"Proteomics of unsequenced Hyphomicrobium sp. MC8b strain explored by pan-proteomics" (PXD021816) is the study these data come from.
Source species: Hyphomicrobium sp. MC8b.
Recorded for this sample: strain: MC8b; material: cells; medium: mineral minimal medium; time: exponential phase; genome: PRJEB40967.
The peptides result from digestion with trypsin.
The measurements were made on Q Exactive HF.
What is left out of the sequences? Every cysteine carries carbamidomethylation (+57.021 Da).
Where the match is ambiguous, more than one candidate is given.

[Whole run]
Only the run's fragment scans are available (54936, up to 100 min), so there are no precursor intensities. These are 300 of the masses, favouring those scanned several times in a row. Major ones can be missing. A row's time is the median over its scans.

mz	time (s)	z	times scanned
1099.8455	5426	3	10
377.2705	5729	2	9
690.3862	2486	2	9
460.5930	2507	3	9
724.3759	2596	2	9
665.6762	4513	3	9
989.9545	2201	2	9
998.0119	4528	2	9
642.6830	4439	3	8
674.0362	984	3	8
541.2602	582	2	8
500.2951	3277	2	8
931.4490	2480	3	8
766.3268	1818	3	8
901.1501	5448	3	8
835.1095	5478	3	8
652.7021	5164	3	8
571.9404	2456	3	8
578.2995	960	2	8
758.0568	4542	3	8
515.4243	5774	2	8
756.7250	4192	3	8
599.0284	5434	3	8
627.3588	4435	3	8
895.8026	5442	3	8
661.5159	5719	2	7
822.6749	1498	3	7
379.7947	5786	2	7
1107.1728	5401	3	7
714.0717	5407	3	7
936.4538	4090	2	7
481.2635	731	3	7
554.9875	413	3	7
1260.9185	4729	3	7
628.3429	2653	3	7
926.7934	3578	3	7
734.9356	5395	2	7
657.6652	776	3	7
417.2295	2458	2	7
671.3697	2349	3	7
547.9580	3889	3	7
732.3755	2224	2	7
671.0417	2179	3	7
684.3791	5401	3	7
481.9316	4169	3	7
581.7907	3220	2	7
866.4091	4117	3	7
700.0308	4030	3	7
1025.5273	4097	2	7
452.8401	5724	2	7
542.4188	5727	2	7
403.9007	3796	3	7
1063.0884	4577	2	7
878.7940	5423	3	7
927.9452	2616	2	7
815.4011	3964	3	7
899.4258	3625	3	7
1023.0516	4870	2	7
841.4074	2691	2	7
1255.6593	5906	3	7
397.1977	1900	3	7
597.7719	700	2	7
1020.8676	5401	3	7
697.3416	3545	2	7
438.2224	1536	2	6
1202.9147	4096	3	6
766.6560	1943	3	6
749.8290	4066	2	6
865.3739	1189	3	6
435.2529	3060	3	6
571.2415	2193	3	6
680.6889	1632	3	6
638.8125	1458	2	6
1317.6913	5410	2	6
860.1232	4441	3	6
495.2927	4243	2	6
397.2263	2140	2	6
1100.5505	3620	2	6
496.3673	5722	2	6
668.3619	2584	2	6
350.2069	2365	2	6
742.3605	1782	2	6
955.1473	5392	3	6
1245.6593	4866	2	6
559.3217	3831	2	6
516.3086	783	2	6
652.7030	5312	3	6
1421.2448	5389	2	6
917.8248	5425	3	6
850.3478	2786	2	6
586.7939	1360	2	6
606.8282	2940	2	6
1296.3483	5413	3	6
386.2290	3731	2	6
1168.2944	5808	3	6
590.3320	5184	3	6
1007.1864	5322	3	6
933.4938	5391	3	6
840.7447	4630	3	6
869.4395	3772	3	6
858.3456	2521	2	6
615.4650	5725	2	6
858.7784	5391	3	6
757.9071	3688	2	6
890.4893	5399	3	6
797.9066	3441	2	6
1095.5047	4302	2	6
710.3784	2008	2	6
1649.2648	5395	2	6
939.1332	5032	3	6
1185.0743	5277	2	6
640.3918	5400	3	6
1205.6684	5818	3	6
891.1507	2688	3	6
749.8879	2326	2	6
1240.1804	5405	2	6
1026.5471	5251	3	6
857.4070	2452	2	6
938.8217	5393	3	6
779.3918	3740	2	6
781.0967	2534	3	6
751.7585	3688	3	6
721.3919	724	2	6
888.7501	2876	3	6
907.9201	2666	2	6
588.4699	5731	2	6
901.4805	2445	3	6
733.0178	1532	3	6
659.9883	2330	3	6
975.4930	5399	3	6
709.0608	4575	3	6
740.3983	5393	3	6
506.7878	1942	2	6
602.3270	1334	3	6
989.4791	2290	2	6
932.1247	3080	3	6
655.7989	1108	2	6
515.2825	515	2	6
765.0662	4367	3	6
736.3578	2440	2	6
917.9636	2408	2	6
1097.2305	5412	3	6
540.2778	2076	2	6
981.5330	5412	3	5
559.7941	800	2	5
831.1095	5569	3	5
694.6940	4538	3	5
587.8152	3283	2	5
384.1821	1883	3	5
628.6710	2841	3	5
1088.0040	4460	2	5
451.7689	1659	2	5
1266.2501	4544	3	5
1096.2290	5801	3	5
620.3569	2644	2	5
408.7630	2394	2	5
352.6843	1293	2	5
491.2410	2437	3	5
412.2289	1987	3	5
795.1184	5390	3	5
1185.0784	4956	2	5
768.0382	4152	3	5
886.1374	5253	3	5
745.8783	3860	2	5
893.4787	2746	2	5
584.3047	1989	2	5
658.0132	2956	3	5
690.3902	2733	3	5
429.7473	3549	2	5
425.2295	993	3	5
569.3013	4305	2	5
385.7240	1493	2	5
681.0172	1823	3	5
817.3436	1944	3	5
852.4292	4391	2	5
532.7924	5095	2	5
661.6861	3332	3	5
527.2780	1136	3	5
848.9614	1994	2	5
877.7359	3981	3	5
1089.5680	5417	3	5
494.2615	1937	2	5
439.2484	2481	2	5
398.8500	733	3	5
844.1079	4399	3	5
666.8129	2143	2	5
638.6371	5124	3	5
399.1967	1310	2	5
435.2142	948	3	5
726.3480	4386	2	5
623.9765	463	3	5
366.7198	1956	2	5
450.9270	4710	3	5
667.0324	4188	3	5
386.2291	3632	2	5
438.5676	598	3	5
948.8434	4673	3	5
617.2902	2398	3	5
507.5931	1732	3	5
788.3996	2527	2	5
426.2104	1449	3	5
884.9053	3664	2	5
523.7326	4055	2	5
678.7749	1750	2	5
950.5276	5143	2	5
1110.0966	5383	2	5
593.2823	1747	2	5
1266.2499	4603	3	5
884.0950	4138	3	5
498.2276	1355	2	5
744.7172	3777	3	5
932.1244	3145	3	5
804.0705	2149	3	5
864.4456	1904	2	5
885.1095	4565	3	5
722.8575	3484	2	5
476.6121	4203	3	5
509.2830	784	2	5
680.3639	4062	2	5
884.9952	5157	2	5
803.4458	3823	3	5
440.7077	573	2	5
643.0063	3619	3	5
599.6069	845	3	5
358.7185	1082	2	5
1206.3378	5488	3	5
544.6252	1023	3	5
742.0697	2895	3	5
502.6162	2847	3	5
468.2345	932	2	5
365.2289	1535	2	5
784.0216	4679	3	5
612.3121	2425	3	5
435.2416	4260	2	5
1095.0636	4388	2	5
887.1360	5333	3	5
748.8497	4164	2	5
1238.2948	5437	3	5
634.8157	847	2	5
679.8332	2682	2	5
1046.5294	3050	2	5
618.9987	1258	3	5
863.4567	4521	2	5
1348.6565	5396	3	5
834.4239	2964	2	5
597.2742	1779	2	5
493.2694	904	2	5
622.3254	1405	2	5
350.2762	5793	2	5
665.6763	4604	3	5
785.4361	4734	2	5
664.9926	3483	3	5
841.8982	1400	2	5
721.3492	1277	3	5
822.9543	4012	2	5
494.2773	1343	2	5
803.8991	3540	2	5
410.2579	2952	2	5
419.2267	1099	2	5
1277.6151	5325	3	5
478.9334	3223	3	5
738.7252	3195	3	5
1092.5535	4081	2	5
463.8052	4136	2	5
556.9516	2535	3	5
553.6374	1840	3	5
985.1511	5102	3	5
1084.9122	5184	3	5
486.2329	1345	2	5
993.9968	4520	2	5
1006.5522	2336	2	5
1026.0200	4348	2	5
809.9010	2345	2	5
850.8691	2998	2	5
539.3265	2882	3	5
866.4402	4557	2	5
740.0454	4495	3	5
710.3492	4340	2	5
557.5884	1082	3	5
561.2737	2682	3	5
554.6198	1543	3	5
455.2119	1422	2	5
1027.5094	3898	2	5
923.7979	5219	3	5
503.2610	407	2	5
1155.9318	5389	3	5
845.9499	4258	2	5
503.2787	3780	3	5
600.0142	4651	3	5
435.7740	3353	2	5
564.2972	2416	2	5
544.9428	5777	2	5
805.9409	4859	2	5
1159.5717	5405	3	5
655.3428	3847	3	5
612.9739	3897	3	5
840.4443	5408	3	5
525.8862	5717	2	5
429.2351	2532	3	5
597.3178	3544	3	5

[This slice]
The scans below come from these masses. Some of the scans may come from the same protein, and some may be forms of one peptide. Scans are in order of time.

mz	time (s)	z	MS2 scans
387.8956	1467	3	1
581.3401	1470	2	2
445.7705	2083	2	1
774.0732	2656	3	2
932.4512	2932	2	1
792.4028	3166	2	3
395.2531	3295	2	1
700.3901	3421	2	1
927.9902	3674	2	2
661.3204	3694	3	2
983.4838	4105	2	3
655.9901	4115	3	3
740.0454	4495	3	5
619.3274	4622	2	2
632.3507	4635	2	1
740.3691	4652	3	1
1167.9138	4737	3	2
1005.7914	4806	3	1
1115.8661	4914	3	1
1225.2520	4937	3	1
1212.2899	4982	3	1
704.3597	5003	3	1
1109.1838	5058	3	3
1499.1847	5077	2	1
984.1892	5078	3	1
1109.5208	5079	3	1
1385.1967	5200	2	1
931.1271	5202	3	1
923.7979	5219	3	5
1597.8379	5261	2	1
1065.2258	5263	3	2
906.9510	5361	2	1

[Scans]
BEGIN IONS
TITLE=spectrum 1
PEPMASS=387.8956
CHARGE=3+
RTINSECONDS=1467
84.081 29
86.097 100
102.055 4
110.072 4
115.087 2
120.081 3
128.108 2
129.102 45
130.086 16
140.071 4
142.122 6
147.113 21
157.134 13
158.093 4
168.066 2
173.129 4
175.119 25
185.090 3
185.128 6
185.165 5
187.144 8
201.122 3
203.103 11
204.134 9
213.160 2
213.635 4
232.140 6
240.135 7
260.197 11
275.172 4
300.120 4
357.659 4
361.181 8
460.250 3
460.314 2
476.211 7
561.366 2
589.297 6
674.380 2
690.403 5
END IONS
Fragment annotation: {"y1 +K": 147.113, "y2 +L": 260.197, "y3++ +I": 187.144, "y4 +S": 460.314, "y5 +T": 561.366, "y6 +E": 690.403, "y1-H2O": 129.102, "y1-NH3": 130.086, "int(SI-CO)": 173.129, "int(SI)": 201.122, "immonium K-NH3": 84.081, "immonium L/I": 86.097, "immonium E": 102.055}
ID: LTEKETSILK
Posterior probability: 99%
From: DNA-binding response regulator, OmpR family, contains REC and winged-helix (WHTH) domain (SAMN04488557_3297, A0A1I7NSX6, Hyphomicrobium facile)

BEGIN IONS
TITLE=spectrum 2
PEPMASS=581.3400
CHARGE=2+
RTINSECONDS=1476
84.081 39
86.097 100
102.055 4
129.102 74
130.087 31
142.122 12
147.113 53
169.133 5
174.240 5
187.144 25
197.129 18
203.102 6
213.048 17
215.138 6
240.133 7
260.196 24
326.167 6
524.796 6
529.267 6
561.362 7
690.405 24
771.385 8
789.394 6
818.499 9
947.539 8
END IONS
The same neutral mass as scan 1, at another charge and at about the same time. Recurring here: scan 1's y1, y2, y5 and y6.
Fragment annotation: {"y1 +K": 147.113, "y2 +L": 260.196, "y5 +TSI": 561.362, "y6 +E": 690.405, "y7 +K": 818.499, "y8 +E": 947.539, "y9++ +T": 524.796, "b2 +LT": 215.138, "b7": 789.394, "y1-H2O": 129.102, "y1-NH3": 130.087, "b2-H2O": 197.129, "b3-H2O": 326.167, "b7-H2O": 771.385, "a2": 187.144, "immonium K-NH3": 84.081, "immonium L/I": 86.097, "immonium E": 102.055}
ID: LTEKETSILK
Posterior probability: 99%
From: DNA-binding response regulator, OmpR family, contains REC and winged-helix (WHTH) domain (SAMN04488557_3297, A0A1I7NSX6, Hyphomicrobium facile)

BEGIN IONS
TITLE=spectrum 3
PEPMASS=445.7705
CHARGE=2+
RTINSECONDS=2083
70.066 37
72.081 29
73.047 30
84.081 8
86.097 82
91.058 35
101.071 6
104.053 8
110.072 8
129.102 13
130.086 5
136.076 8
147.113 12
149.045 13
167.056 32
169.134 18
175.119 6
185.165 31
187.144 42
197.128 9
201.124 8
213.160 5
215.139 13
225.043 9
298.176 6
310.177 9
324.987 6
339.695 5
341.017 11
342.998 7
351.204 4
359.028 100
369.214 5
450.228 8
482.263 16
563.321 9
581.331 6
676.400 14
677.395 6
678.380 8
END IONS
Fragment annotation: {"y1 +K": 147.113, "y2 +Y": 310.177, "y4 +TA": 482.263, "y5 +V": 581.331, "y6 +P": 678.380, "y6++": 339.695, "b2 +LV": 213.160, "y1-H2O": 129.102, "y1-NH3": 130.086, "y5-H2O": 563.321, "a2": 185.165, "int(PVT)": 298.176, "int(PVTA)": 369.214, "immonium P": 70.066, "immonium V": 72.081, "immonium K-NH3": 84.081, "immonium L/I": 86.097, "immonium Y": 136.076}
ID: LVPVTAYK
Posterior probability: 50%
Other candidates: IVPVTAYK [50%]
I/L variants: identical fragment masses.
From: DUF2066 domain-containing protein (SAMN04488557_2824, A0A1I7NQI0, Hyphomicrobium facile)

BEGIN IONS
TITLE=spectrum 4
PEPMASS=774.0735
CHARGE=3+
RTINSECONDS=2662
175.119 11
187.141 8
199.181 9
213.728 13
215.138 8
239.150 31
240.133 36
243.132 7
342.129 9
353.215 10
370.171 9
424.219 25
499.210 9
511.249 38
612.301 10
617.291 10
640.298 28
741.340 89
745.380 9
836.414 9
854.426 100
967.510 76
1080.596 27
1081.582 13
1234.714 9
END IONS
Fragment annotation: {"y4": 424.219, "y5 +S": 511.249, "y6 +E": 640.298, "y7 +T": 741.340, "y8 +I": 854.426, "y9 +L": 967.510, "y10 +L": 1080.596, "y8-H2O": 836.414, "b2-H2O": 239.150, "b2-NH3": 240.133, "b3-NH3": 353.215, "b11-NH3++": 612.301, "int(IT)": 215.138, "int(IE)": 243.132, "int(PSNA)": 370.171}
ID: QKIEKDPSNAELLITESGGYK
Posterior probability: 90%
From: DNA-binding response regulator, OmpR family, contains REC and winged-helix (WHTH) domain (SAMN04488557_3297, A0A1I7NSX6, Hyphomicrobium facile)

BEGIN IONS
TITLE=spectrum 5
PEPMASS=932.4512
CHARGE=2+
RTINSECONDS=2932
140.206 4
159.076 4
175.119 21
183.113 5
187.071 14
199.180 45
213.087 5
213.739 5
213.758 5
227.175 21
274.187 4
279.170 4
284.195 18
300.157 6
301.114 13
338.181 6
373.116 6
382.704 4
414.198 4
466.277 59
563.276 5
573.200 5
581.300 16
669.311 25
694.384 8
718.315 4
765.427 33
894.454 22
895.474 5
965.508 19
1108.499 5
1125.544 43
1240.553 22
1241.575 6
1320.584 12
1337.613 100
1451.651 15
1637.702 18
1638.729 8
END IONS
Fragment annotation: {"y1 +R": 175.119, "y2 +Y": 338.181, "y3 +K": 466.277, "y4 +D": 581.300, "y5 +L": 694.384, "y6 +A": 765.427, "y7 +E": 894.454, "y8 +A": 965.508, "y9 +C": 1125.544, "y9++": 563.276, "y10 +D": 1240.553, "y11 +P": 1337.613, "y11++": 669.311, "y12 +N": 1451.651, "y14 +GE": 1637.702, "b2 +LL": 227.175, "b3 +G": 284.195, "y9-NH3": 1108.499, "y11-NH3": 1320.584, "a2": 199.180, "int(GE-CO)": 159.076, "int(GE)": 187.071, "int(PD)": 213.087, "int(LGE)": 300.157, "int(GEN)": 301.114, "int(PDC)": 373.116, "int(LGEN)": 414.198, "int(PDCAE)": 573.200}
ID: LLGENPDCAEALDKYR
Posterior probability: 99%

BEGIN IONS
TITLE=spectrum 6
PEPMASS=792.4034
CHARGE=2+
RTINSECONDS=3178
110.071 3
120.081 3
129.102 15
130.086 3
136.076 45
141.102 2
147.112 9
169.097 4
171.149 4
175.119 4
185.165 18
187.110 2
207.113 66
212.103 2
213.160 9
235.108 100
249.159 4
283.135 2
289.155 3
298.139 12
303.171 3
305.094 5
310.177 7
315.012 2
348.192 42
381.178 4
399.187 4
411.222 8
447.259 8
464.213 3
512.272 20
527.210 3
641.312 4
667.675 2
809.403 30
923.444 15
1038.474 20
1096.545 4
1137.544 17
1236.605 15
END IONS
Fragment annotation: no ion series assigned
ID: no peptide assigned

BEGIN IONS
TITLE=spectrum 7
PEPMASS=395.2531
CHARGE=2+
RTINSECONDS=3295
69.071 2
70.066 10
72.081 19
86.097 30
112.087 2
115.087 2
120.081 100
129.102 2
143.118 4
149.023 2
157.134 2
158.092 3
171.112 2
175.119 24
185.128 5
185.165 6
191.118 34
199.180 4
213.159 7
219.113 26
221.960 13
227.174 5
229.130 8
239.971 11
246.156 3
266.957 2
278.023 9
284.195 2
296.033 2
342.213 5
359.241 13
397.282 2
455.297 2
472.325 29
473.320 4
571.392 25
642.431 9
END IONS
Fragment annotation: {"y1 +R": 175.119, "y2 +A": 246.156, "y3 +L": 359.241, "y4 +L": 472.325, "y5 +V": 571.392, "y6 +A": 642.431, "b2 +FA": 219.113, "y1-NH3": 158.092, "y2-NH3": 229.130, "y3-NH3": 342.213, "y4-NH3": 455.297, "a2": 191.118, "int(AV-CO)": 143.118, "int(LA-CO)": 157.134, "int(AV)": 171.112, "int(LA)": 185.128, "int(VL-CO)": 185.165, "int(LL-CO)": 199.180, "int(VL)": 213.159, "int(LL)": 227.174, "int(AVL)": 284.195, "int(AVLL)": 397.282, "immonium V": 72.081, "immonium L/I": 86.097, "immonium R-NH3": 112.087, "immonium F": 120.081}
ID: FAVLLAR
Posterior probability: 99%
From: DNA-binding response regulator, OmpR family, contains REC and winged-helix (WHTH) domain (SAMN04488557_3297, A0A1I7NSX6, Hyphomicrobium facile)

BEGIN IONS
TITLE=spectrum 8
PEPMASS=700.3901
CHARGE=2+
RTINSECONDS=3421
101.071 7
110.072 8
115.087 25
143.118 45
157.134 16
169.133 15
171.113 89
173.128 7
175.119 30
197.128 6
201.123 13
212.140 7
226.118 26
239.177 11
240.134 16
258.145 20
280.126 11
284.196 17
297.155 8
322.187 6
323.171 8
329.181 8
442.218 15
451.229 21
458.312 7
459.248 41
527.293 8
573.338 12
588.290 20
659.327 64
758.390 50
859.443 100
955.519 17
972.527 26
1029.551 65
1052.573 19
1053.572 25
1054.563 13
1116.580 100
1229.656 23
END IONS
Fragment annotation: {"y1 +R": 175.119, "y2 +F": 322.187, "y3 +H": 459.248, "y4 +E": 588.290, "y5 +A": 659.327, "y6 +V": 758.390, "y7 +T": 859.443, "y8 +L": 972.527, "y9 +G": 1029.551, "y10 +S": 1116.580, "y11 +L": 1229.656, "b2 +VA": 171.113, "b3 +L": 284.196, "y3-NH3": 442.218, "a2": 143.118, "int(LS-CO)": 173.128, "int(LS)": 201.123, "int(LSG-H2O)": 240.134, "int(LSG)": 258.145, "int(ALSG)": 329.181, "immonium H": 110.072}
ID: VALSGLTVAEHFR
Posterior probability: 99%
From: ATP synthase subunit beta (atpD, A0A1I7NTC5, Hyphomicrobium facile)

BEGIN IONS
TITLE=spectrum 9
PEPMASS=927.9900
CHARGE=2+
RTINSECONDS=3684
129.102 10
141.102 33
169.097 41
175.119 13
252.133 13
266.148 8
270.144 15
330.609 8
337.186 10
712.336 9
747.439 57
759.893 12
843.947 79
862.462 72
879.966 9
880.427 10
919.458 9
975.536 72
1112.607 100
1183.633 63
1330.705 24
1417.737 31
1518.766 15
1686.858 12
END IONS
Fragment annotation: {"y1 +R": 175.119, "y7": 747.439, "y8 +D": 862.462, "y9 +L": 975.536, "y10 +H": 1112.607, "y11 +A": 1183.633, "y12 +F": 1330.705, "y13 +S": 1417.737, "y14 +T": 1518.766, "y14++": 759.893, "y16 +PA": 1686.858, "y16++": 843.947, "b2 +PA": 169.097, "b3 +P": 266.148, "b4 +A": 337.186, "b9": 880.427, "a2": 141.102, "parent-NH3++": 919.458, "int(PAT-H2O)": 252.133, "int(PAT)": 270.144}
ID: PAPATSFAHLDATTVLSR
Posterior probability: 99%
From: a variant or close relative of ATP synthase subunit beta (atpD, A0A1I7NTC5, Hyphomicrobium facile)

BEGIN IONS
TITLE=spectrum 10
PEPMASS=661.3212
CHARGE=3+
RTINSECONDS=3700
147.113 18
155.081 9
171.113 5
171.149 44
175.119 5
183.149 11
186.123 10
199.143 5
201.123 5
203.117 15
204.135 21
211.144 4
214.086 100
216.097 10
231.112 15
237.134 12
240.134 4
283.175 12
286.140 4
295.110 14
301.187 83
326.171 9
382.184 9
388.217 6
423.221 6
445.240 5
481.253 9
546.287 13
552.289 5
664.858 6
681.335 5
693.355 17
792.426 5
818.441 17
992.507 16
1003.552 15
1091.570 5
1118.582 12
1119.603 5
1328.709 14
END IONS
Fragment annotation: {"y1 +K": 147.113, "y2 +G": 204.135, "y3 +P": 301.187, "y4 +S": 388.217, "y5 +G": 445.240, "y6 +T": 546.287, "y7 +F": 693.355, "y8 +V": 792.426, "y10 +AE": 992.507, "y11 +V": 1091.570, "b2 +FM[+15.9949]": 295.110, "y2-H2O": 186.123, "y3-H2O": 283.175, "b2-CH4SO": 231.112, "int(PFH)": 382.184, "int(PFHV)": 481.253, "int(PFHVA)": 552.289, "int(PFHVAE)": 681.335}
ID: FM[+15.9949]SQPFHVAEVFTGSPGK
Posterior probability: 99%
From: ATP synthase subunit beta (atpD, A0A1I7NTC5, Hyphomicrobium facile)

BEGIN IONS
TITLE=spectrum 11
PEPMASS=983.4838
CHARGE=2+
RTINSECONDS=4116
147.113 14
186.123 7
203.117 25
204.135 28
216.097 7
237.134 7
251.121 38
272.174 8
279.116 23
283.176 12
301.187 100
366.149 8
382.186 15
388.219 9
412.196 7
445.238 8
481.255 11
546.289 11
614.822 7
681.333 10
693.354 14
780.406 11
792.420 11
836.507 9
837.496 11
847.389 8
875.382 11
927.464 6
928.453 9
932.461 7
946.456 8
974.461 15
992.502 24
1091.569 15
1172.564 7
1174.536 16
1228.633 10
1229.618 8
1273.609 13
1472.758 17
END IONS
Against scan 10, the neutral mass is about 15.99 Da lighter. Shared peaks include that scan's y3, y4, y5, y6, y7, y8, y10 and y11. Moved by the same mass: scan 10's b2 to 279.116.
Fragment annotation: {"y1 +K": 147.113, "y2 +G": 204.135, "y3 +P": 301.187, "y4 +S": 388.219, "y5 +G": 445.238, "y6 +T": 546.289, "y7 +F": 693.354, "y8 +V": 792.420, "y10 +AE": 992.502, "y11 +V": 1091.569, "y12 +H": 1228.633, "y12++": 614.822, "y14 +PF": 1472.758, "b2 +FM": 279.116, "b3 +S": 366.149, "b7": 875.382, "b8 +V": 974.461, "b10 +AE": 1174.536, "b11 +V": 1273.609, "y2-H2O": 186.123, "y3-H2O": 283.176, "a2": 251.121, "a7": 847.389, "a8": 946.456, "int(SQ)": 216.097, "int(HV)": 237.134, "int(PFH)": 382.186, "int(PFHV)": 481.255, "int(PFHVAE)": 681.333}
ID: FMSQPFHVAEVFTGSPGK
Posterior probability: 99%
From: ATP synthase subunit beta (atpD, A0A1I7NTC5, Hyphomicrobium facile)

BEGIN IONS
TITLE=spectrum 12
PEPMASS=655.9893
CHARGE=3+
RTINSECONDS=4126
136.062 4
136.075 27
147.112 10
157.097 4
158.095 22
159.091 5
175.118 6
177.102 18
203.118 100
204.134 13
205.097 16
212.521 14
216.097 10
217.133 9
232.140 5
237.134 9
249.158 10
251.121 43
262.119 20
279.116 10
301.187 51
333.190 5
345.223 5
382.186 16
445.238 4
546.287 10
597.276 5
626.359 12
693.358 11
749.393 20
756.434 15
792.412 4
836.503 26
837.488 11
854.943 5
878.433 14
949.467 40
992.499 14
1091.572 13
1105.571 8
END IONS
Same neutral mass as scan 11, in a different charge state and at about the same time. The peaks in common include scan 11's y1, y2, y3, y5, y6, y7, y10 and y11.
Fragment annotation: {"y1 +K": 147.112, "y2 +G": 204.134, "y3 +P": 301.187, "y5 +GS": 445.238, "y6 +T": 546.287, "y7 +F": 693.358, "y10 +AEV": 992.499, "y11 +V": 1091.572, "b2 +FM": 279.116, "a2": 251.121, "int(PFH)": 382.186}
ID: FMSQPFHVAEVFTGSPGK
Posterior probability: 99%
From: ATP synthase subunit beta (atpD, A0A1I7NTC5, Hyphomicrobium facile)
Another precursor seems to contribute: GFGVAEFQEIGR/2 at m/z 655.33, with y1 175.118, b2 205.097, y2 232.140, b3 262.119, y3 345.223, y6 749.393, y7 878.433, y8 949.467

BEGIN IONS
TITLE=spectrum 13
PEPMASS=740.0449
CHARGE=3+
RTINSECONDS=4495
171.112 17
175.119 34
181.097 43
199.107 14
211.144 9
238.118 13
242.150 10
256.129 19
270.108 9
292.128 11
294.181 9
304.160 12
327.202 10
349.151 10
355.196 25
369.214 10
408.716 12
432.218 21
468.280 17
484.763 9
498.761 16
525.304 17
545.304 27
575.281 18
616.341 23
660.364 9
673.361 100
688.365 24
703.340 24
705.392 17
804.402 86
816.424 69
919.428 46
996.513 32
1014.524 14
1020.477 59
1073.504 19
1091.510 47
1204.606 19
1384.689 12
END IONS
Fragment annotation: {"y1 +R": 175.119, "y2 +E": 304.160, "y3 +Q": 432.218, "y4 +L": 545.304, "y5 +A": 616.341, "y6 +G": 673.361, "y7 +M": 804.402, "y8 +D": 919.428, "y9 +T": 1020.477, "y10 +A": 1091.510, "y11 +L": 1204.606, "b2 +IP": 211.144, "b4 +SA": 369.214, "b5 +V": 468.280, "b6 +G": 525.304, "b7 +Y": 688.365, "b8 +Q": 816.424, "b10 +PT": 1014.524, "y10-H2O": 1073.504, "y13-H2O": 1384.689, "b10-H2O": 996.513, "int(AV)": 171.112, "int(PT-H2O)": 181.097, "int(PT)": 199.107, "int(PSA-H2O)": 238.118, "int(LQ)": 242.150, "int(PSA)": 256.129, "int(YQ)": 292.128, "int(GYQ)": 349.151, "int(PSAV)": 355.196, "int(PSAVGY)": 575.281}
ID: IPSAVGYQPTLATDMGALQER
Posterior probability: 98%
From: ATP synthase subunit beta (atpD, A0A1I7NTC5, Hyphomicrobium facile)

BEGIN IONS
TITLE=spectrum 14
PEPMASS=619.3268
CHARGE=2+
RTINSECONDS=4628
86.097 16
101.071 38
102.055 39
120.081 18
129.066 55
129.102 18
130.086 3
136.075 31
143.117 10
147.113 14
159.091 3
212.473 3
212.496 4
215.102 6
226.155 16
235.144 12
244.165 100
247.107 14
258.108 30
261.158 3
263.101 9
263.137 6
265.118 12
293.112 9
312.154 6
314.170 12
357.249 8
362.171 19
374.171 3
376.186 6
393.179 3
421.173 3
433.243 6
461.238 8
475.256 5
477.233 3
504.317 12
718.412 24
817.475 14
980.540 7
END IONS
Fragment annotation: {"y1 +K": 147.113, "y2 +P": 244.165, "y3 +L": 357.249, "y4 +F": 504.317, "y6 +VD": 718.412, "y7 +V": 817.475, "y8 +Y": 980.540, "b2 +GA": 129.066, "b3 +E": 258.108, "b4 +Y": 421.173, "y1-H2O": 129.102, "y1-NH3": 130.086, "y2-H2O": 226.155, "a2": 101.071, "a4": 393.179, "int(VD)": 215.102, "int(YV-CO)": 235.144, "int(FL)": 261.158, "int(DF)": 263.101, "int(YV)": 263.137, "int(EY-CO)": 265.118, "int(EY)": 293.112, "int(VVD)": 314.170, "int(VDF)": 362.171, "int(DFL)": 376.186, "int(VVDF)": 461.238, "int(VDFL)": 475.256, "int(YVVD)": 477.233, "immonium L/I": 86.097, "immonium E": 102.055, "immonium F": 120.081, "immonium Y": 136.075}
ID: GAEYVVDFLPK
Posterior probability: 99%
From: Nitrogen regulatory protein P-II (SAMN04488557_1076, A0A1I7N232, Hyphomicrobium facile)

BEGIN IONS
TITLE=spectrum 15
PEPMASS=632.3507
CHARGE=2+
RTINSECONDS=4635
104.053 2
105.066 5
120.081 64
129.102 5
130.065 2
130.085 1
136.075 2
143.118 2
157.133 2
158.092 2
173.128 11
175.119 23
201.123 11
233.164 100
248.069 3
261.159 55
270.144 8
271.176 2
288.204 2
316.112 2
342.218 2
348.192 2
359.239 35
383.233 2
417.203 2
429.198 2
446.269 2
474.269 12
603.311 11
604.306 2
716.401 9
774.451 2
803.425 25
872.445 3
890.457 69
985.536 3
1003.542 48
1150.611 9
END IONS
Fragment annotation: {"y1 +R": 175.119, "y2 +I": 288.204, "y3 +A": 359.239, "y4 +D": 474.269, "y5 +E": 603.311, "y7 +SI": 803.425, "y8 +S": 890.457, "y9 +I": 1003.542, "y10 +F": 1150.611, "b2 +IF": 261.159, "y1-NH3": 158.092, "y2-NH3": 271.176, "y8-H2O": 872.445, "y9-H2O": 985.536, "a2": 233.164, "int(IS-CO)": 173.128, "int(IS)": 201.123, "int(EDA)": 316.112, "int(FIS)": 348.192, "int(IEDA)": 429.198, "immonium F": 120.081}
ID: IFISSIEDAIR
Posterior probability: 95%
From: Nitrogen regulatory protein P-II (SAMN04488557_1076, A0A1I7N232, Hyphomicrobium facile)

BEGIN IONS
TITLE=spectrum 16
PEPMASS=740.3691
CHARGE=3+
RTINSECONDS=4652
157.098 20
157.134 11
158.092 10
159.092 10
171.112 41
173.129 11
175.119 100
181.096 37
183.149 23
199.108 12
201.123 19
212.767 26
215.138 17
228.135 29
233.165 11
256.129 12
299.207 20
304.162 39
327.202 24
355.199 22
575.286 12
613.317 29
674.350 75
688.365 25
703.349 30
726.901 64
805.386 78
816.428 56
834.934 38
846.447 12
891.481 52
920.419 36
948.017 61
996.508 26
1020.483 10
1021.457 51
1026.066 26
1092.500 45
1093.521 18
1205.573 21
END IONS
Against scan 13, the neutral mass is about 0.97 Da heavier. The peaks in common include that scan's b7, b8, y1 and y2. Moved by the same mass: scan 13's y6 to 674.350, y7 to 805.386, y8 to 920.419, y9 to 1021.457, y10 to 1092.500.
Fragment annotation: {"y1 +R": 175.119, "y2 +E": 304.162, "y6": 674.350, "y7 +M": 805.386, "y8 +D": 920.419, "y9 +T": 1021.457, "y10 +A": 1092.500, "y11 +L": 1205.573, "b7": 688.365, "b8 +Q": 816.428, "y1-NH3": 158.092, "b10-H2O": 996.508, "a2": 183.149, "int(VG)": 157.098, "int(AV)": 171.112, "int(PT-H2O)": 181.096, "int(PT)": 199.108, "int(TL)": 215.138, "int(AVG)": 228.135, "int(PSA)": 256.129, "int(PSAV)": 355.199, "int(PSAVGY)": 575.286}
ID: IPSAVGYQPTLATDMGALQ[+0.9840]ER
Posterior probability: 95%
From: ATP synthase subunit beta (atpD, A0A1I7NTC5, Hyphomicrobium facile)

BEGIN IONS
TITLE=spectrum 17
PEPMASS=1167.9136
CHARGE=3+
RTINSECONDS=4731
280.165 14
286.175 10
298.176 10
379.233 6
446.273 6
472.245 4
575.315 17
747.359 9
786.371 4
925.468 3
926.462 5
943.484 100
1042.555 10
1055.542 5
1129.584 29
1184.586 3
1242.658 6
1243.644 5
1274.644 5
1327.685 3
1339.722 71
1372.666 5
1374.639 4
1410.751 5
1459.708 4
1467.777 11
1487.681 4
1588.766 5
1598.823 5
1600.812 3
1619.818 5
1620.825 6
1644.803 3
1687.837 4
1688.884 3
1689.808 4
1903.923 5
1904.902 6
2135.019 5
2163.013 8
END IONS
Fragment annotation: no ion series assigned
ID: no peptide assigned

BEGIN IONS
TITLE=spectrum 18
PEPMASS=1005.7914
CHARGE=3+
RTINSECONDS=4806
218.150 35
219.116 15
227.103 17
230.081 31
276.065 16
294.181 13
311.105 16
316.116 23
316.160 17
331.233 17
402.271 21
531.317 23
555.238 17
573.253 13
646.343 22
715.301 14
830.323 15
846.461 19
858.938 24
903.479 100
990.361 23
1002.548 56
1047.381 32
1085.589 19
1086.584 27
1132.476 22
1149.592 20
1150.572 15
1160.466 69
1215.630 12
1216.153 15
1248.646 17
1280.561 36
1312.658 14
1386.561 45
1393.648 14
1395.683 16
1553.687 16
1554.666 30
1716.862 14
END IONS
Fragment annotation: {"y2 +AK": 218.150, "y3 +I": 331.233, "y4 +A": 402.271, "y5 +E": 531.317, "y6 +D": 646.343, "y8 +SI": 846.461, "y9 +G": 903.479, "y10 +V": 1002.548, "y11 +M[+15.9949]": 1149.592, "y12 +Y": 1312.658, "b9": 1047.381, "b10 +L": 1160.466, "b12 +PE": 1386.561, "b14 +PA": 1554.666, "y11-CH4SO": 1085.589, "y12-CH4SO": 1248.646, "a10": 1132.476, "int(PE)": 227.103, "int(CN[+0.9840])": 276.065, "int(YM[+15.9949])": 311.105, "int(DEA)": 316.116, "y11-CH4SO 13C": 1086.584}
ID: GLCN[+0.9840]GEYDHLPEPAFYM[+15.9949]VGSIDEAIAK picked at isotope +2
Posterior probability: 90%
From: ATP synthase subunit beta (atpD, A0A1I7NTC5, Hyphomicrobium facile)

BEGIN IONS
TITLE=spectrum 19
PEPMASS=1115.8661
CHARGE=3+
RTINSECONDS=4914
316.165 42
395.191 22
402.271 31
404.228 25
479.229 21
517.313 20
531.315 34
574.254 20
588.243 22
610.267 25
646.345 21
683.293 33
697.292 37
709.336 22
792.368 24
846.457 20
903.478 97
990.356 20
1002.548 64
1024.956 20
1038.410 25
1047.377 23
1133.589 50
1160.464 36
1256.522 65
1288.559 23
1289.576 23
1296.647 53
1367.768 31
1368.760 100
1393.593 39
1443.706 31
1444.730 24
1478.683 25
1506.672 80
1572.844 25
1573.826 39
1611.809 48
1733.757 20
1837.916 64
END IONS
Fragment annotation: {"y4": 402.271, "y5 +E": 531.315, "y6 +D": 646.345, "y8 +SI": 846.457, "y9 +G": 903.478, "y10 +V": 1002.548, "y11 +M": 1133.589, "y12 +Y": 1296.647, "y13 +F": 1443.706, "y15 +PA": 1611.809, "y17 +PE": 1837.916, "b4": 404.228, "b5 +L": 517.313, "b7 +CN[+0.9840]": 792.368, "b11": 1256.522, "b12 +H": 1393.593, "b12++": 697.292, "b13 +L": 1506.672, "a13": 1478.683, "int(PAF)": 316.165, "int(PEPA)": 395.191, "int(PAFY)": 479.229, "int(PAFYM)": 610.267, "int(PAFYMV)": 709.336}
ID: AFKGLCN[+0.9840]GEYDHLPEPAFYMVGSIDEAIAK picked at isotope +2
Posterior probability: 90%
From: ATP synthase subunit beta (atpD, A0A1I7NTC5, Hyphomicrobium facile)

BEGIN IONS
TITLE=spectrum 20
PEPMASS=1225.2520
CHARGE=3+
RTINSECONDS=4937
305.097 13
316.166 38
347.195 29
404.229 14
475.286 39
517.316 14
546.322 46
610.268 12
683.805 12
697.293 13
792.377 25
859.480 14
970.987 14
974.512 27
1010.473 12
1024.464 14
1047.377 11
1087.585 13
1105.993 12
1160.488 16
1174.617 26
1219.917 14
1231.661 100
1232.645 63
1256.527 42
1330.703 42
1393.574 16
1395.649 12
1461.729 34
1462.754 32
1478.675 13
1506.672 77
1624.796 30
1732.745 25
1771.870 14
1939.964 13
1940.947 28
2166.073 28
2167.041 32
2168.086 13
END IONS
Fragment annotation: {"y3 +AEK": 347.195, "y4 +K": 475.286, "y5 +A": 546.322, "y8 +EAI": 859.480, "y9 +D": 974.512, "y10 +I": 1087.585, "y11 +S": 1174.617, "y12 +G": 1231.661, "y13 +V": 1330.703, "y15 +YM": 1624.796, "y16 +F": 1771.870, "y18 +PA": 1939.964, "y20 +PE": 2166.073, "b4": 404.229, "b5 +L": 517.316, "b7 +CN[+0.9840]": 792.377, "b11": 1256.527, "b12 +H": 1393.574, "b12++": 697.293, "b13 +L": 1506.672, "b15 +PE": 1732.745, "b18++ +PAF": 1024.464, "b19++ +Y": 1105.993, "a13": 1478.675, "int(PAF)": 316.166, "int(PAFYM)": 610.268}
ID: AFKGLCN[+0.9840]GEYDHLPEPAFYMVGSIDEAIAKAEK picked at isotope +2
Posterior probability: 90%
From: ATP synthase subunit beta (atpD, A0A1I7NTC5, Hyphomicrobium facile)

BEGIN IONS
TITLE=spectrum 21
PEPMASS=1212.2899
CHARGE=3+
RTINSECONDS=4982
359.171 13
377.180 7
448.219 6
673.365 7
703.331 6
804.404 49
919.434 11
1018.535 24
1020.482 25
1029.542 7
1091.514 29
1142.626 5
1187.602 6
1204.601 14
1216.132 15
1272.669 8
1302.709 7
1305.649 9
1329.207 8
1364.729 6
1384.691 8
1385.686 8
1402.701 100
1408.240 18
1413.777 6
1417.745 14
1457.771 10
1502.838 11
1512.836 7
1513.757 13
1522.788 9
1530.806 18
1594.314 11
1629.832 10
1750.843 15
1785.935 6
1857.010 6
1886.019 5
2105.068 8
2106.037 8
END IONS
Against scan 13, this peptide measures about 1416.73 Da heavier. The peaks in common include that scan's y6, y7, y8, y9 and y10. Moved by the same mass: scan 13's b4 to 1785.935 (b18 here), b7 to 2105.068 (b21 here).
Fragment annotation: {"y6": 673.365, "y7 +M": 804.404, "y8 +D": 919.434, "y9 +T": 1020.482, "y10 +A": 1091.514, "y12 +TL": 1305.649, "y13 +P": 1402.701, "y16 +GYQ": 1750.843, "y22++": 1187.602, "y25++ +LLG": 1329.207, "y26++ +A": 1364.729, "y27++ +S": 1408.240, "y28++ +V": 1457.771, "y31++ +GSE": 1594.314, "y32++ +A": 1629.832, "b3 +FTQ": 377.180, "b4 +A": 448.219, "b12": 1204.601, "b14 +GR": 1417.745, "b15 +I": 1530.806, "b18 +PSA": 1785.935, "b21 +VGY": 2105.068, "b24++ +QPT": 1216.132, "b25++ +L": 1272.669, "y13-H2O": 1384.691, "y13-NH3": 1385.686, "y14-NH3": 1513.757, "b3-H2O": 359.171, "b15-H2O": 1512.836, "a15": 1502.838}
ID: FTQAGSEVSALLGRIPSAVGYQPTLATDMGALQER
Posterior probability: 99%
From: ATP synthase subunit beta (atpD, A0A1I7NTC5, Hyphomicrobium facile)

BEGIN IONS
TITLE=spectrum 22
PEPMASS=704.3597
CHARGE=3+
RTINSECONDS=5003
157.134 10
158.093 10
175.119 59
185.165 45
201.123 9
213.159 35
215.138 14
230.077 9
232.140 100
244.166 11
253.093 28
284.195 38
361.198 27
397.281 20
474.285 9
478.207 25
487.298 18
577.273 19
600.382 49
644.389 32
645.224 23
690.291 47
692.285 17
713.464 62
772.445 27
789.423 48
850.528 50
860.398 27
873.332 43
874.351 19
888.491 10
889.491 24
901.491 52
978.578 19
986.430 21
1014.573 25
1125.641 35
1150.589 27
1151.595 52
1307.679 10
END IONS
Fragment annotation: {"y1 +R": 175.119, "y2 +G": 232.140, "y4 +MD": 478.207, "y6 +PD": 690.291, "y8 +GL": 860.398, "b3++ +TGR": 158.093, "b5 +FD": 577.273, "b7 +LV": 789.423, "b8 +V": 888.491, "b10 +FD": 1150.589, "int(GRF)": 361.198, "b8 13C": 889.491, "b10 13C": 1151.595}
ID: TGRFDLVVFDVGLPDMDGR picked at isotope +2
Posterior probability: 99%
From: DNA-binding response regulator, OmpR family, contains REC and winged-helix (WHTH) domain (SAMN04488557_3297, A0A1I7NSX6, Hyphomicrobium facile)

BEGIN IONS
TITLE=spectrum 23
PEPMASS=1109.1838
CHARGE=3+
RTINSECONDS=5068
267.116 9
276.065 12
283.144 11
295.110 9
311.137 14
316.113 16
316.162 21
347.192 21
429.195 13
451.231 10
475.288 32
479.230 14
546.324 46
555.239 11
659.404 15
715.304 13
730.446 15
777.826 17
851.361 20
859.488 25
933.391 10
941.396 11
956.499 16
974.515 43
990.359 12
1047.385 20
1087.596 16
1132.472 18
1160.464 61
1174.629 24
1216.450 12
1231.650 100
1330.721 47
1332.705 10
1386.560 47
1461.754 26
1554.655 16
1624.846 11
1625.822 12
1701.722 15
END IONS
Fragment annotation: {"y3 +AEK": 347.192, "y4 +K": 475.288, "y5 +A": 546.324, "y6 +I": 659.404, "y7 +A": 730.446, "y8 +E": 859.488, "y9 +D": 974.515, "y10 +I": 1087.596, "y11 +S": 1174.629, "y12 +G": 1231.650, "y13 +V": 1330.721, "y14 +M": 1461.754, "b9": 1047.385, "b10 +L": 1160.464, "b12 +PE": 1386.560, "b14 +PA": 1554.655, "b14++": 777.826, "b15 +F": 1701.722, "b15++": 851.361, "y9-H2O": 956.499, "a10": 1132.472, "int(YM-CO)": 267.116, "int(CN[+0.9840])": 276.065, "int(FY-CO)": 283.144, "int(YM)": 295.110, "int(FY)": 311.137, "int(DEA)": 316.113, "int(IDEA)": 429.195, "int(PAFY)": 479.230}
ID: GLCN[+0.9840]GEYDHLPEPAFYMVGSIDEAIAKAEK
Posterior probability: 85%
Other candidates: another sequence or form [15%]
From: ATP synthase subunit beta (atpD, A0A1I7NTC5, Hyphomicrobium facile)

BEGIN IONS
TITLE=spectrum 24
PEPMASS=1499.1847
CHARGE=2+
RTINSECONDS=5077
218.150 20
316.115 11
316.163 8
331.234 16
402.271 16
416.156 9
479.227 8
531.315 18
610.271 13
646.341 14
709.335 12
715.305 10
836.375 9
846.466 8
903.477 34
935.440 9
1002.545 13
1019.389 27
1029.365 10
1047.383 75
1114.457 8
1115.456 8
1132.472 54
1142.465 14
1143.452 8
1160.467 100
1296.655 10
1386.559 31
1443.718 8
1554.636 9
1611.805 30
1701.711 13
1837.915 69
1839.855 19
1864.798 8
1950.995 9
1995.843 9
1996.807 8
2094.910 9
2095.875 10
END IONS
Against scan 23, the neutral mass is about 328.17 Da lighter. Recurring here: that scan's b9, b10, b12, b14 and b15. Moved by the same mass: that scan's y5 to 218.150 (y2 here), y6 to 331.234 (y3 here), y7 to 402.271 (y4 here), y8 to 531.315 (y5 here), y9 to 646.341 (y6 here).
Fragment annotation: {"y2 +AK": 218.150, "y3 +I": 331.234, "y4 +A": 402.271, "y5 +E": 531.315, "y6 +D": 646.341, "y8 +SI": 846.466, "y9 +G": 903.477, "y10 +V": 1002.545, "y12 +YM": 1296.655, "y13 +F": 1443.718, "y15 +PA": 1611.805, "y17 +PE": 1837.915, "y18 +L": 1950.995, "b9": 1047.383, "b10 +L": 1160.467, "b12 +PE": 1386.559, "b14 +PA": 1554.636, "b15 +F": 1701.711, "b16 +Y": 1864.798, "b17 +M": 1995.843, "b18 +V": 2094.910, "b9-H2O": 1029.365, "b10-H2O": 1142.465, "b10-NH3": 1143.452, "a9": 1019.389, "a10": 1132.472, "int(DEA)": 316.115, "int(PAF)": 316.163, "int(YDH)": 416.156, "int(PAFY)": 479.227, "int(PAFYM)": 610.271, "int(PAFYMV)": 709.335}
ID: GLCN[+0.9840]GEYDHLPEPAFYMVGSIDEAIAK
Posterior probability: 85%
Other candidates: another sequence or form [15%]
From: ATP synthase subunit beta (atpD, A0A1I7NTC5, Hyphomicrobium facile)

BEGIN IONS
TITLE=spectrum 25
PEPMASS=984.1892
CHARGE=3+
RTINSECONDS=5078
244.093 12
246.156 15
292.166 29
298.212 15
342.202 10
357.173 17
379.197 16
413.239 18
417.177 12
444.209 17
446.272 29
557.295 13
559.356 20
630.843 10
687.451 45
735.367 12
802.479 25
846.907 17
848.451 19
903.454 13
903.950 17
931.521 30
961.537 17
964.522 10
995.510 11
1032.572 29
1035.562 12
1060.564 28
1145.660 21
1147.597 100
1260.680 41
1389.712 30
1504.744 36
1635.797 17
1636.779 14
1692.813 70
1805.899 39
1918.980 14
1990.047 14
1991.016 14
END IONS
Fragment annotation: {"y2 +AR": 246.156, "y4 +TV": 446.272, "y5 +L": 559.356, "y6 +K": 687.451, "y7 +D": 802.479, "y8 +E": 931.521, "y9 +E": 1060.564, "y10 +S": 1147.597, "y11 +L": 1260.680, "y11++": 630.843, "y12 +E": 1389.712, "y13 +D": 1504.744, "y14 +M": 1635.797, "y15 +G": 1692.813, "y15++": 846.907, "y16 +L": 1805.899, "y16++": 903.454, "y17 +I": 1918.980, "y18++ +A": 995.510, "b2 +YK": 292.166, "b3 +S": 379.197, "b6 +LQD": 735.367, "b7 +I": 848.451, "b8 +I": 961.537, "b9 +A": 1032.572, "b10 +I": 1145.660, "int(QD)": 244.093, "int(IIA)": 298.212, "int(DII)": 342.202, "int(DIIA)": 413.239, "int(LGMD)": 417.177, "int(SLQD)": 444.209, "y16++ 13C": 903.950}
ID: YKSLQDIIAILGMDELSEEDKLTVAR
Posterior probability: 99%
From: ATP synthase subunit beta (atpD, A0A1I7NTC5, Hyphomicrobium facile)

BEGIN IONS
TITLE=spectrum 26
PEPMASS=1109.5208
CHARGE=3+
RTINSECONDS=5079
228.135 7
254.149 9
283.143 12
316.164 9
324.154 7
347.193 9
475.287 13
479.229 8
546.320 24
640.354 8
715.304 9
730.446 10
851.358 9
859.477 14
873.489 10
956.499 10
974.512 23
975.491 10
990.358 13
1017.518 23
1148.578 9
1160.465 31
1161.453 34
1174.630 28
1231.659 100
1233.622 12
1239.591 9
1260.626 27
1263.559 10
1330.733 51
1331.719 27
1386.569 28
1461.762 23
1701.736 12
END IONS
Fragment annotation: {"y3 +AEK": 347.193, "y4 +K": 475.287, "y5 +A": 546.320, "y7 +AI": 730.446, "y8 +E": 859.477, "y9 +D": 974.512, "y11 +SI": 1174.630, "y12 +G": 1231.659, "y13 +V": 1330.733, "y14 +M": 1461.762, "b10": 1160.465, "b12 +PE": 1386.569, "b15 +PAF": 1701.736, "b15++": 851.358, "y9-H2O": 956.499, "int(PAF)": 316.164, "int(PEP)": 324.154, "int(PAFY)": 479.229}
ID: GLCN[+0.9840]GEYDHLPEPAFYMVGSIDEAIAKAEK picked at isotope +1
Posterior probability: 90%
From: ATP synthase subunit beta (atpD, A0A1I7NTC5, Hyphomicrobium facile)

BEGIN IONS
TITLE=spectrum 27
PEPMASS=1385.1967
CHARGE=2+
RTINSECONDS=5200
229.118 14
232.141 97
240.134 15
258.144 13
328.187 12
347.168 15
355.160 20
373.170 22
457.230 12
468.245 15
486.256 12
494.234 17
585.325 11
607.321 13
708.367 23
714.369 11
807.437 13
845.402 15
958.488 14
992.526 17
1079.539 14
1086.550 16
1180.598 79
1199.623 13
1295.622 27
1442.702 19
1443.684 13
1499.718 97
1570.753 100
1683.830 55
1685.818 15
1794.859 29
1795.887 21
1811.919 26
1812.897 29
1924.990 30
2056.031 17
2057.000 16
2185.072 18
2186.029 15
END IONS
Fragment annotation: {"y2 +GR": 232.141, "y3 +D": 347.168, "y4 +F": 494.234, "y5 +L": 607.321, "y6 +T": 708.367, "y7 +V": 807.437, "y9 +GQ": 992.526, "y10 +S": 1079.539, "y11 +T": 1180.598, "y12 +D": 1295.622, "y13 +F": 1442.702, "y14 +G": 1499.718, "y15 +A": 1570.753, "y16 +L": 1683.830, "y17 +Q": 1811.919, "y18 +L": 1924.990, "y19 +M": 2056.031, "y20 +E": 2185.072, "b2 +EK": 258.144, "b3 +D": 373.170, "b4 +I": 486.256, "b5 +V": 585.325, "b6 +E": 714.369, "b7 +M": 845.402, "b8 +L": 958.488, "b9 +Q": 1086.550, "b10 +L": 1199.623, "y17-NH3": 1794.859, "b2-H2O": 240.134, "b3-H2O": 355.160, "b4-H2O": 468.245, "int(DI)": 229.118, "int(DIV)": 328.187, "int(DIVE)": 457.230}
ID: EKDIVEMLQLAGFDTSGQVTLFDGR
Posterior probability: 99%

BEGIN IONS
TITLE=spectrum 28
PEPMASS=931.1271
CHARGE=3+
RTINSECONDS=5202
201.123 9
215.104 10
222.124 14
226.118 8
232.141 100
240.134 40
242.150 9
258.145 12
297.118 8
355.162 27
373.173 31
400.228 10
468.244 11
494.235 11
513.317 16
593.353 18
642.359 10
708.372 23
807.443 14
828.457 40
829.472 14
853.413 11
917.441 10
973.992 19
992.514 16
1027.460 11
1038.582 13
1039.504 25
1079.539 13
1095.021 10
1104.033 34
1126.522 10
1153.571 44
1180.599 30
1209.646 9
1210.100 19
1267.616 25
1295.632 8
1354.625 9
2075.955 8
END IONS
Compared with scan 27, the neutral mass is about 21.98 Da heavier. The peaks in common include that scan's b3, y2, y4, y6, y7, y9, y10 and y11.
Fragment annotation: {"y2 +GR": 232.141, "y4 +FD": 494.235, "y6 +TL": 708.372, "y7 +V": 807.443, "y8++ +Q": 468.244, "y9 +G": 992.514, "y10 +S": 1079.539, "y11 +T": 1180.599, "y16++": 853.413, "y17++ +Q": 917.441, "y18++ +L": 973.992, "y19++ +M": 1039.504, "y20++ +E": 1104.033, "y21++ +V": 1153.571, "y22++ +I": 1210.100, "y23++ +D": 1267.616, "b2 +EK": 258.145, "b3 +D": 373.173, "y20-H2O++": 1095.021, "b2-H2O": 240.134, "b3-H2O": 355.162, "int(VT)": 201.123, "int(LQ)": 242.150}
ID: EKDIVEMLQLAGFDTSGQVTLFDGR plus a sodium ion in place of a proton (+21.982 Da), site not determined
Posterior probability: 90%

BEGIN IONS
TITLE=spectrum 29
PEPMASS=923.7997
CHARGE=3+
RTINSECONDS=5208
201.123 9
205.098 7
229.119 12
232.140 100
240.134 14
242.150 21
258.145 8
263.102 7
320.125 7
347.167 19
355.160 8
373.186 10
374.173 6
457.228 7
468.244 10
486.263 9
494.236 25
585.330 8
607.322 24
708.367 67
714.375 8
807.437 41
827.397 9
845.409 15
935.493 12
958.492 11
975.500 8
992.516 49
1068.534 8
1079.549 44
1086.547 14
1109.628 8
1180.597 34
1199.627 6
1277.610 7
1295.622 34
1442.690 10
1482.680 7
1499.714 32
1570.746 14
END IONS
Same neutral mass as scan 27, in a different charge state and at about the same time. Shared peaks include scan 27's y7, y9, y10, y11, y12, y13, y14 and y15.
Fragment annotation: {"y2 +GR": 232.140, "y3 +D": 347.167, "y4 +F": 494.236, "y5 +L": 607.322, "y6 +T": 708.367, "y7 +V": 807.437, "y8 +Q": 935.493, "y9 +G": 992.516, "y10 +S": 1079.549, "y11 +T": 1180.597, "y12 +D": 1295.622, "y13 +F": 1442.690, "y14 +G": 1499.714, "y15 +A": 1570.746, "b2 +EK": 258.145, "b5 +DIV": 585.330, "b7 +EM": 845.409, "b8 +L": 958.492, "b9 +Q": 1086.547, "b10 +L": 1199.627, "y12-H2O": 1277.610, "y14-NH3": 1482.680, "b2-H2O": 240.134, "b3-H2O": 355.160, "b7-H2O": 827.397, "b9-H2O": 1068.534, "int(VT)": 201.123, "int(GF)": 205.098, "int(DI)": 229.119, "int(LQ)": 242.150, "int(FD)": 263.102, "int(GFD)": 320.125, "int(EML)": 374.173, "int(DIVE)": 457.228}
ID: EKDIVEMLQLAGFDTSGQVTLFDGR
Posterior probability: 99%

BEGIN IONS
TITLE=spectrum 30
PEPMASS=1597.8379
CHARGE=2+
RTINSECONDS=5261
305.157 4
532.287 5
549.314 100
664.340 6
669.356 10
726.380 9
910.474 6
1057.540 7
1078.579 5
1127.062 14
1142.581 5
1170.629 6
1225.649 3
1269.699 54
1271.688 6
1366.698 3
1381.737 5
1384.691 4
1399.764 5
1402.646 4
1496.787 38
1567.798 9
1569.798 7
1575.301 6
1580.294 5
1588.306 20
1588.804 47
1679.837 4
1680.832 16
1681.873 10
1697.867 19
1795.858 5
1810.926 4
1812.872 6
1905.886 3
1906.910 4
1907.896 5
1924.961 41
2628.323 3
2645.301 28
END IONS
Fragment annotation: {"y4": 549.314, "y5 +D": 664.340, "y7 +FV": 910.474, "y8 +F": 1057.540, "y9 +L": 1170.629, "y10 +V": 1269.699, "y13 +GQD": 1569.798, "y14 +Q": 1697.867, "y15 +D": 1812.872, "y18++ +HFR": 1127.062, "b11": 1078.579, "b12 +F": 1225.649, "b13 +R": 1381.737, "b14 +D": 1496.787, "b16 +QG": 1681.873, "b18 +QD": 1924.961, "b21++ +VLF": 1142.581, "b24 +FVD": 2645.301, "y2-NH3": 305.157, "y4-NH3": 532.287, "y11-H2O": 1366.698, "y14-H2O": 1679.837, "y14-NH3": 1680.832, "y15-NH3": 1795.858, "b18-H2O": 1906.910, "b18-NH3": 1907.896, "b24-NH3": 2628.323, "parent-H2O++": 1588.306, "parent-NH3++": 1588.804}
ID: VALSGLTVAEHFRDQGQDVLFFVDNIFR picked at isotope +1
Posterior probability: 90%
From: ATP synthase subunit beta (atpD, A0A1I7NTC5, Hyphomicrobium facile)

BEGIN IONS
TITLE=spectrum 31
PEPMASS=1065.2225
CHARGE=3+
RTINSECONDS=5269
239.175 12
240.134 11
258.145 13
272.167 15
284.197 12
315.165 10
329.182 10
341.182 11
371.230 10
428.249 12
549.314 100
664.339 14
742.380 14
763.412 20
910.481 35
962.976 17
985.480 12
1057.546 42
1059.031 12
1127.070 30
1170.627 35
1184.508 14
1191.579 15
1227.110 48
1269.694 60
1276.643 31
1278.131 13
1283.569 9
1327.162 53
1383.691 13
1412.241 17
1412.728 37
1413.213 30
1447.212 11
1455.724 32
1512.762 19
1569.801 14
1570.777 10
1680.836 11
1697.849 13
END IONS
Fragment annotation: {"y4": 549.314, "y5 +D": 664.339, "y6 +V": 763.412, "y7 +F": 910.481, "y8 +F": 1057.546, "y9 +L": 1170.627, "y10 +V": 1269.694, "y12 +QD": 1512.762, "y13 +G": 1569.801, "y14 +Q": 1697.849, "y18++": 1127.070, "y19++ +E": 1191.579, "y20++ +A": 1227.110, "y21++ +V": 1276.643, "y22++ +T": 1327.162, "y23++ +L": 1383.691, "y25++ +SG": 1455.724, "b3 +VAL": 284.197, "b4 +S": 371.230, "b5 +G": 428.249, "b18++": 962.976, "y14-NH3": 1680.836, "y25-NH3++": 1447.212, "int(LSG-H2O)": 240.134, "int(LSG)": 258.145, "int(ALSG)": 329.182}
ID: VALSGLTVAEHFRDQGQDVLFFVDNIFR
Posterior probability: 99%
From: ATP synthase subunit beta (atpD, A0A1I7NTC5, Hyphomicrobium facile)

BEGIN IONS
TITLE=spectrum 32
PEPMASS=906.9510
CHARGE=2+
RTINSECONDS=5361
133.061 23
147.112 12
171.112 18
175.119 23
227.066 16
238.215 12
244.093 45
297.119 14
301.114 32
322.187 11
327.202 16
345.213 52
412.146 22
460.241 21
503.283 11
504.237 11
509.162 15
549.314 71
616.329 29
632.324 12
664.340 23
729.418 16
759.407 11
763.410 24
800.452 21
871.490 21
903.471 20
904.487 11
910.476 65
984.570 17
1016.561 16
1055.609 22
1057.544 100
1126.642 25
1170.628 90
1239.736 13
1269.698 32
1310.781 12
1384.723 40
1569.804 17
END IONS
Relative to scan 31, the neutral mass is about 1380.76 Da lighter. Recurring here: scan 31's y4, y5, y6, y7, y8, y9, y10 and y13.
Fragment annotation: {"y1 +R": 175.119, "y2 +F": 322.187, "y4 +NI": 549.314, "y5 +D": 664.340, "y6 +V": 763.410, "y7 +F": 910.476, "y8 +F": 1057.544, "y9 +L": 1170.628, "y10 +V": 1269.698, "y11 +D": 1384.723, "y13 +GQ": 1569.804, "b2 +DQ": 244.093, "b3 +G": 301.114, "b2-NH3": 227.066, "b4-NH3": 412.146}
ID: DQGQDVLFFVDNIFR
Posterior probability: 99%
From: ATP synthase subunit beta (atpD, A0A1I7NTC5, Hyphomicrobium facile)

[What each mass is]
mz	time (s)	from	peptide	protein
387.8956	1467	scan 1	LTEKETSILK	DNA-binding response regulator, OmpR family, contains REC and winged-helix (WHTH) domain (A0A1I7NSX6)
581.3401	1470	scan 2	LTEKETSILK	DNA-binding response regulator, OmpR family, contains REC and winged-helix (WHTH) domain (A0A1I7NSX6)
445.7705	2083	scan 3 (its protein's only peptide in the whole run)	LVPVTAYK (I or L uncertain)	DUF2066 domain-containing protein (A0A1I7NQI0) (rests on one peptide)
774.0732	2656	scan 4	QKIEKDPSNAELLITESGGYK	DNA-binding response regulator, OmpR family, contains REC and winged-helix (WHTH) domain (A0A1I7NSX6)
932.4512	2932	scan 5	LLGENPDCAEALDKYR	-
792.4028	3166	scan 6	not assigned	-
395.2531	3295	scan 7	FAVLLAR	DNA-binding response regulator, OmpR family, contains REC and winged-helix (WHTH) domain (A0A1I7NSX6)
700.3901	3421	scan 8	VALSGLTVAEHFR	atpD
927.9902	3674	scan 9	PAPATSFAHLDATTVLSR	a variant or close relative of atpD
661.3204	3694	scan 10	FM[+15.9949]SQPFHVAEVFTGSPGK	atpD
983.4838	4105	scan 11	FMSQPFHVAEVFTGSPGK	atpD
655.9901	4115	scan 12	FMSQPFHVAEVFTGSPGK	atpD
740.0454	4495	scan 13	IPSAVGYQPTLATDMGALQER	atpD
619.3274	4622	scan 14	GAEYVVDFLPK	Nitrogen regulatory protein P-II (A0A1I7N232)
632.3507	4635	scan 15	IFISSIEDAIR	Nitrogen regulatory protein P-II (A0A1I7N232)
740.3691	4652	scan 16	IPSAVGYQPTLATDMGALQ[+0.9840]ER	atpD
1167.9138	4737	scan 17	not assigned	-
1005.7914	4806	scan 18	GLCN[+0.9840]GEYDHLPEPAFYM[+15.9949]VGSIDEAIAK picked at isotope +2	atpD
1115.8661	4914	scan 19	AFKGLCN[+0.9840]GEYDHLPEPAFYMVGSIDEAIAK picked at isotope +2	atpD
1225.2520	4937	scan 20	AFKGLCN[+0.9840]GEYDHLPEPAFYMVGSIDEAIAKAEK picked at isotope +2	atpD
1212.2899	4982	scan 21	FTQAGSEVSALLGRIPSAVGYQPTLATDMGALQER	atpD
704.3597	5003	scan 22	TGRFDLVVFDVGLPDMDGR picked at isotope +2	DNA-binding response regulator, OmpR family, contains REC and winged-helix (WHTH) domain (A0A1I7NSX6)
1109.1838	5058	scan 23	GLCN[+0.9840]GEYDHLPEPAFYMVGSIDEAIAKAEK	atpD
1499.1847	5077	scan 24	GLCN[+0.9840]GEYDHLPEPAFYMVGSIDEAIAK	atpD
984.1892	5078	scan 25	YKSLQDIIAILGMDELSEEDKLTVAR	atpD
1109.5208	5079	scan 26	GLCN[+0.9840]GEYDHLPEPAFYMVGSIDEAIAKAEK picked at isotope +1	atpD
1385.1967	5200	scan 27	EKDIVEMLQLAGFDTSGQVTLFDGR	-
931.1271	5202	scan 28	EKDIVEMLQLAGFDTSGQVTLFDGR and a sodium ion in place of a proton (+21.982 Da), position not fixed by the fragments	-
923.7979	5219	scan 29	EKDIVEMLQLAGFDTSGQVTLFDGR	-
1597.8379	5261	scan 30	VALSGLTVAEHFRDQGQDVLFFVDNIFR picked at isotope +1	atpD
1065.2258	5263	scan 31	VALSGLTVAEHFRDQGQDVLFFVDNIFR	atpD
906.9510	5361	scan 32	DQGQDVLFFVDNIFR	atpD

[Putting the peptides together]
- Scans 1, 2, 4, 7 and 22: 4 peptides of DNA-binding response regulator, OmpR family, contains REC and winged-helix (WHTH) domain (SAMN04488557_3297, A0A1I7NSX6, Hyphomicrobium facile). These scans cover residues 47-65, 110-116, 156-165 and 205-225 of its 228 residues.
- Scans 8, 9, 10, 11, 12, 13, 16, 18, 19, 20, 21, 23, 24, 25, 26, 30, 31 and 32: 12 peptides of ATP synthase subunit beta (atpD, A0A1I7NTC5, Hyphomicrobium facile) or of its close relatives.
- Scans 14 and 15: 2 peptides of Nitrogen regulatory protein P-II (SAMN04488557_1076, A0A1I7N232, Hyphomicrobium facile). These scans cover residues 48-58 and 91-101 of its 112 residues.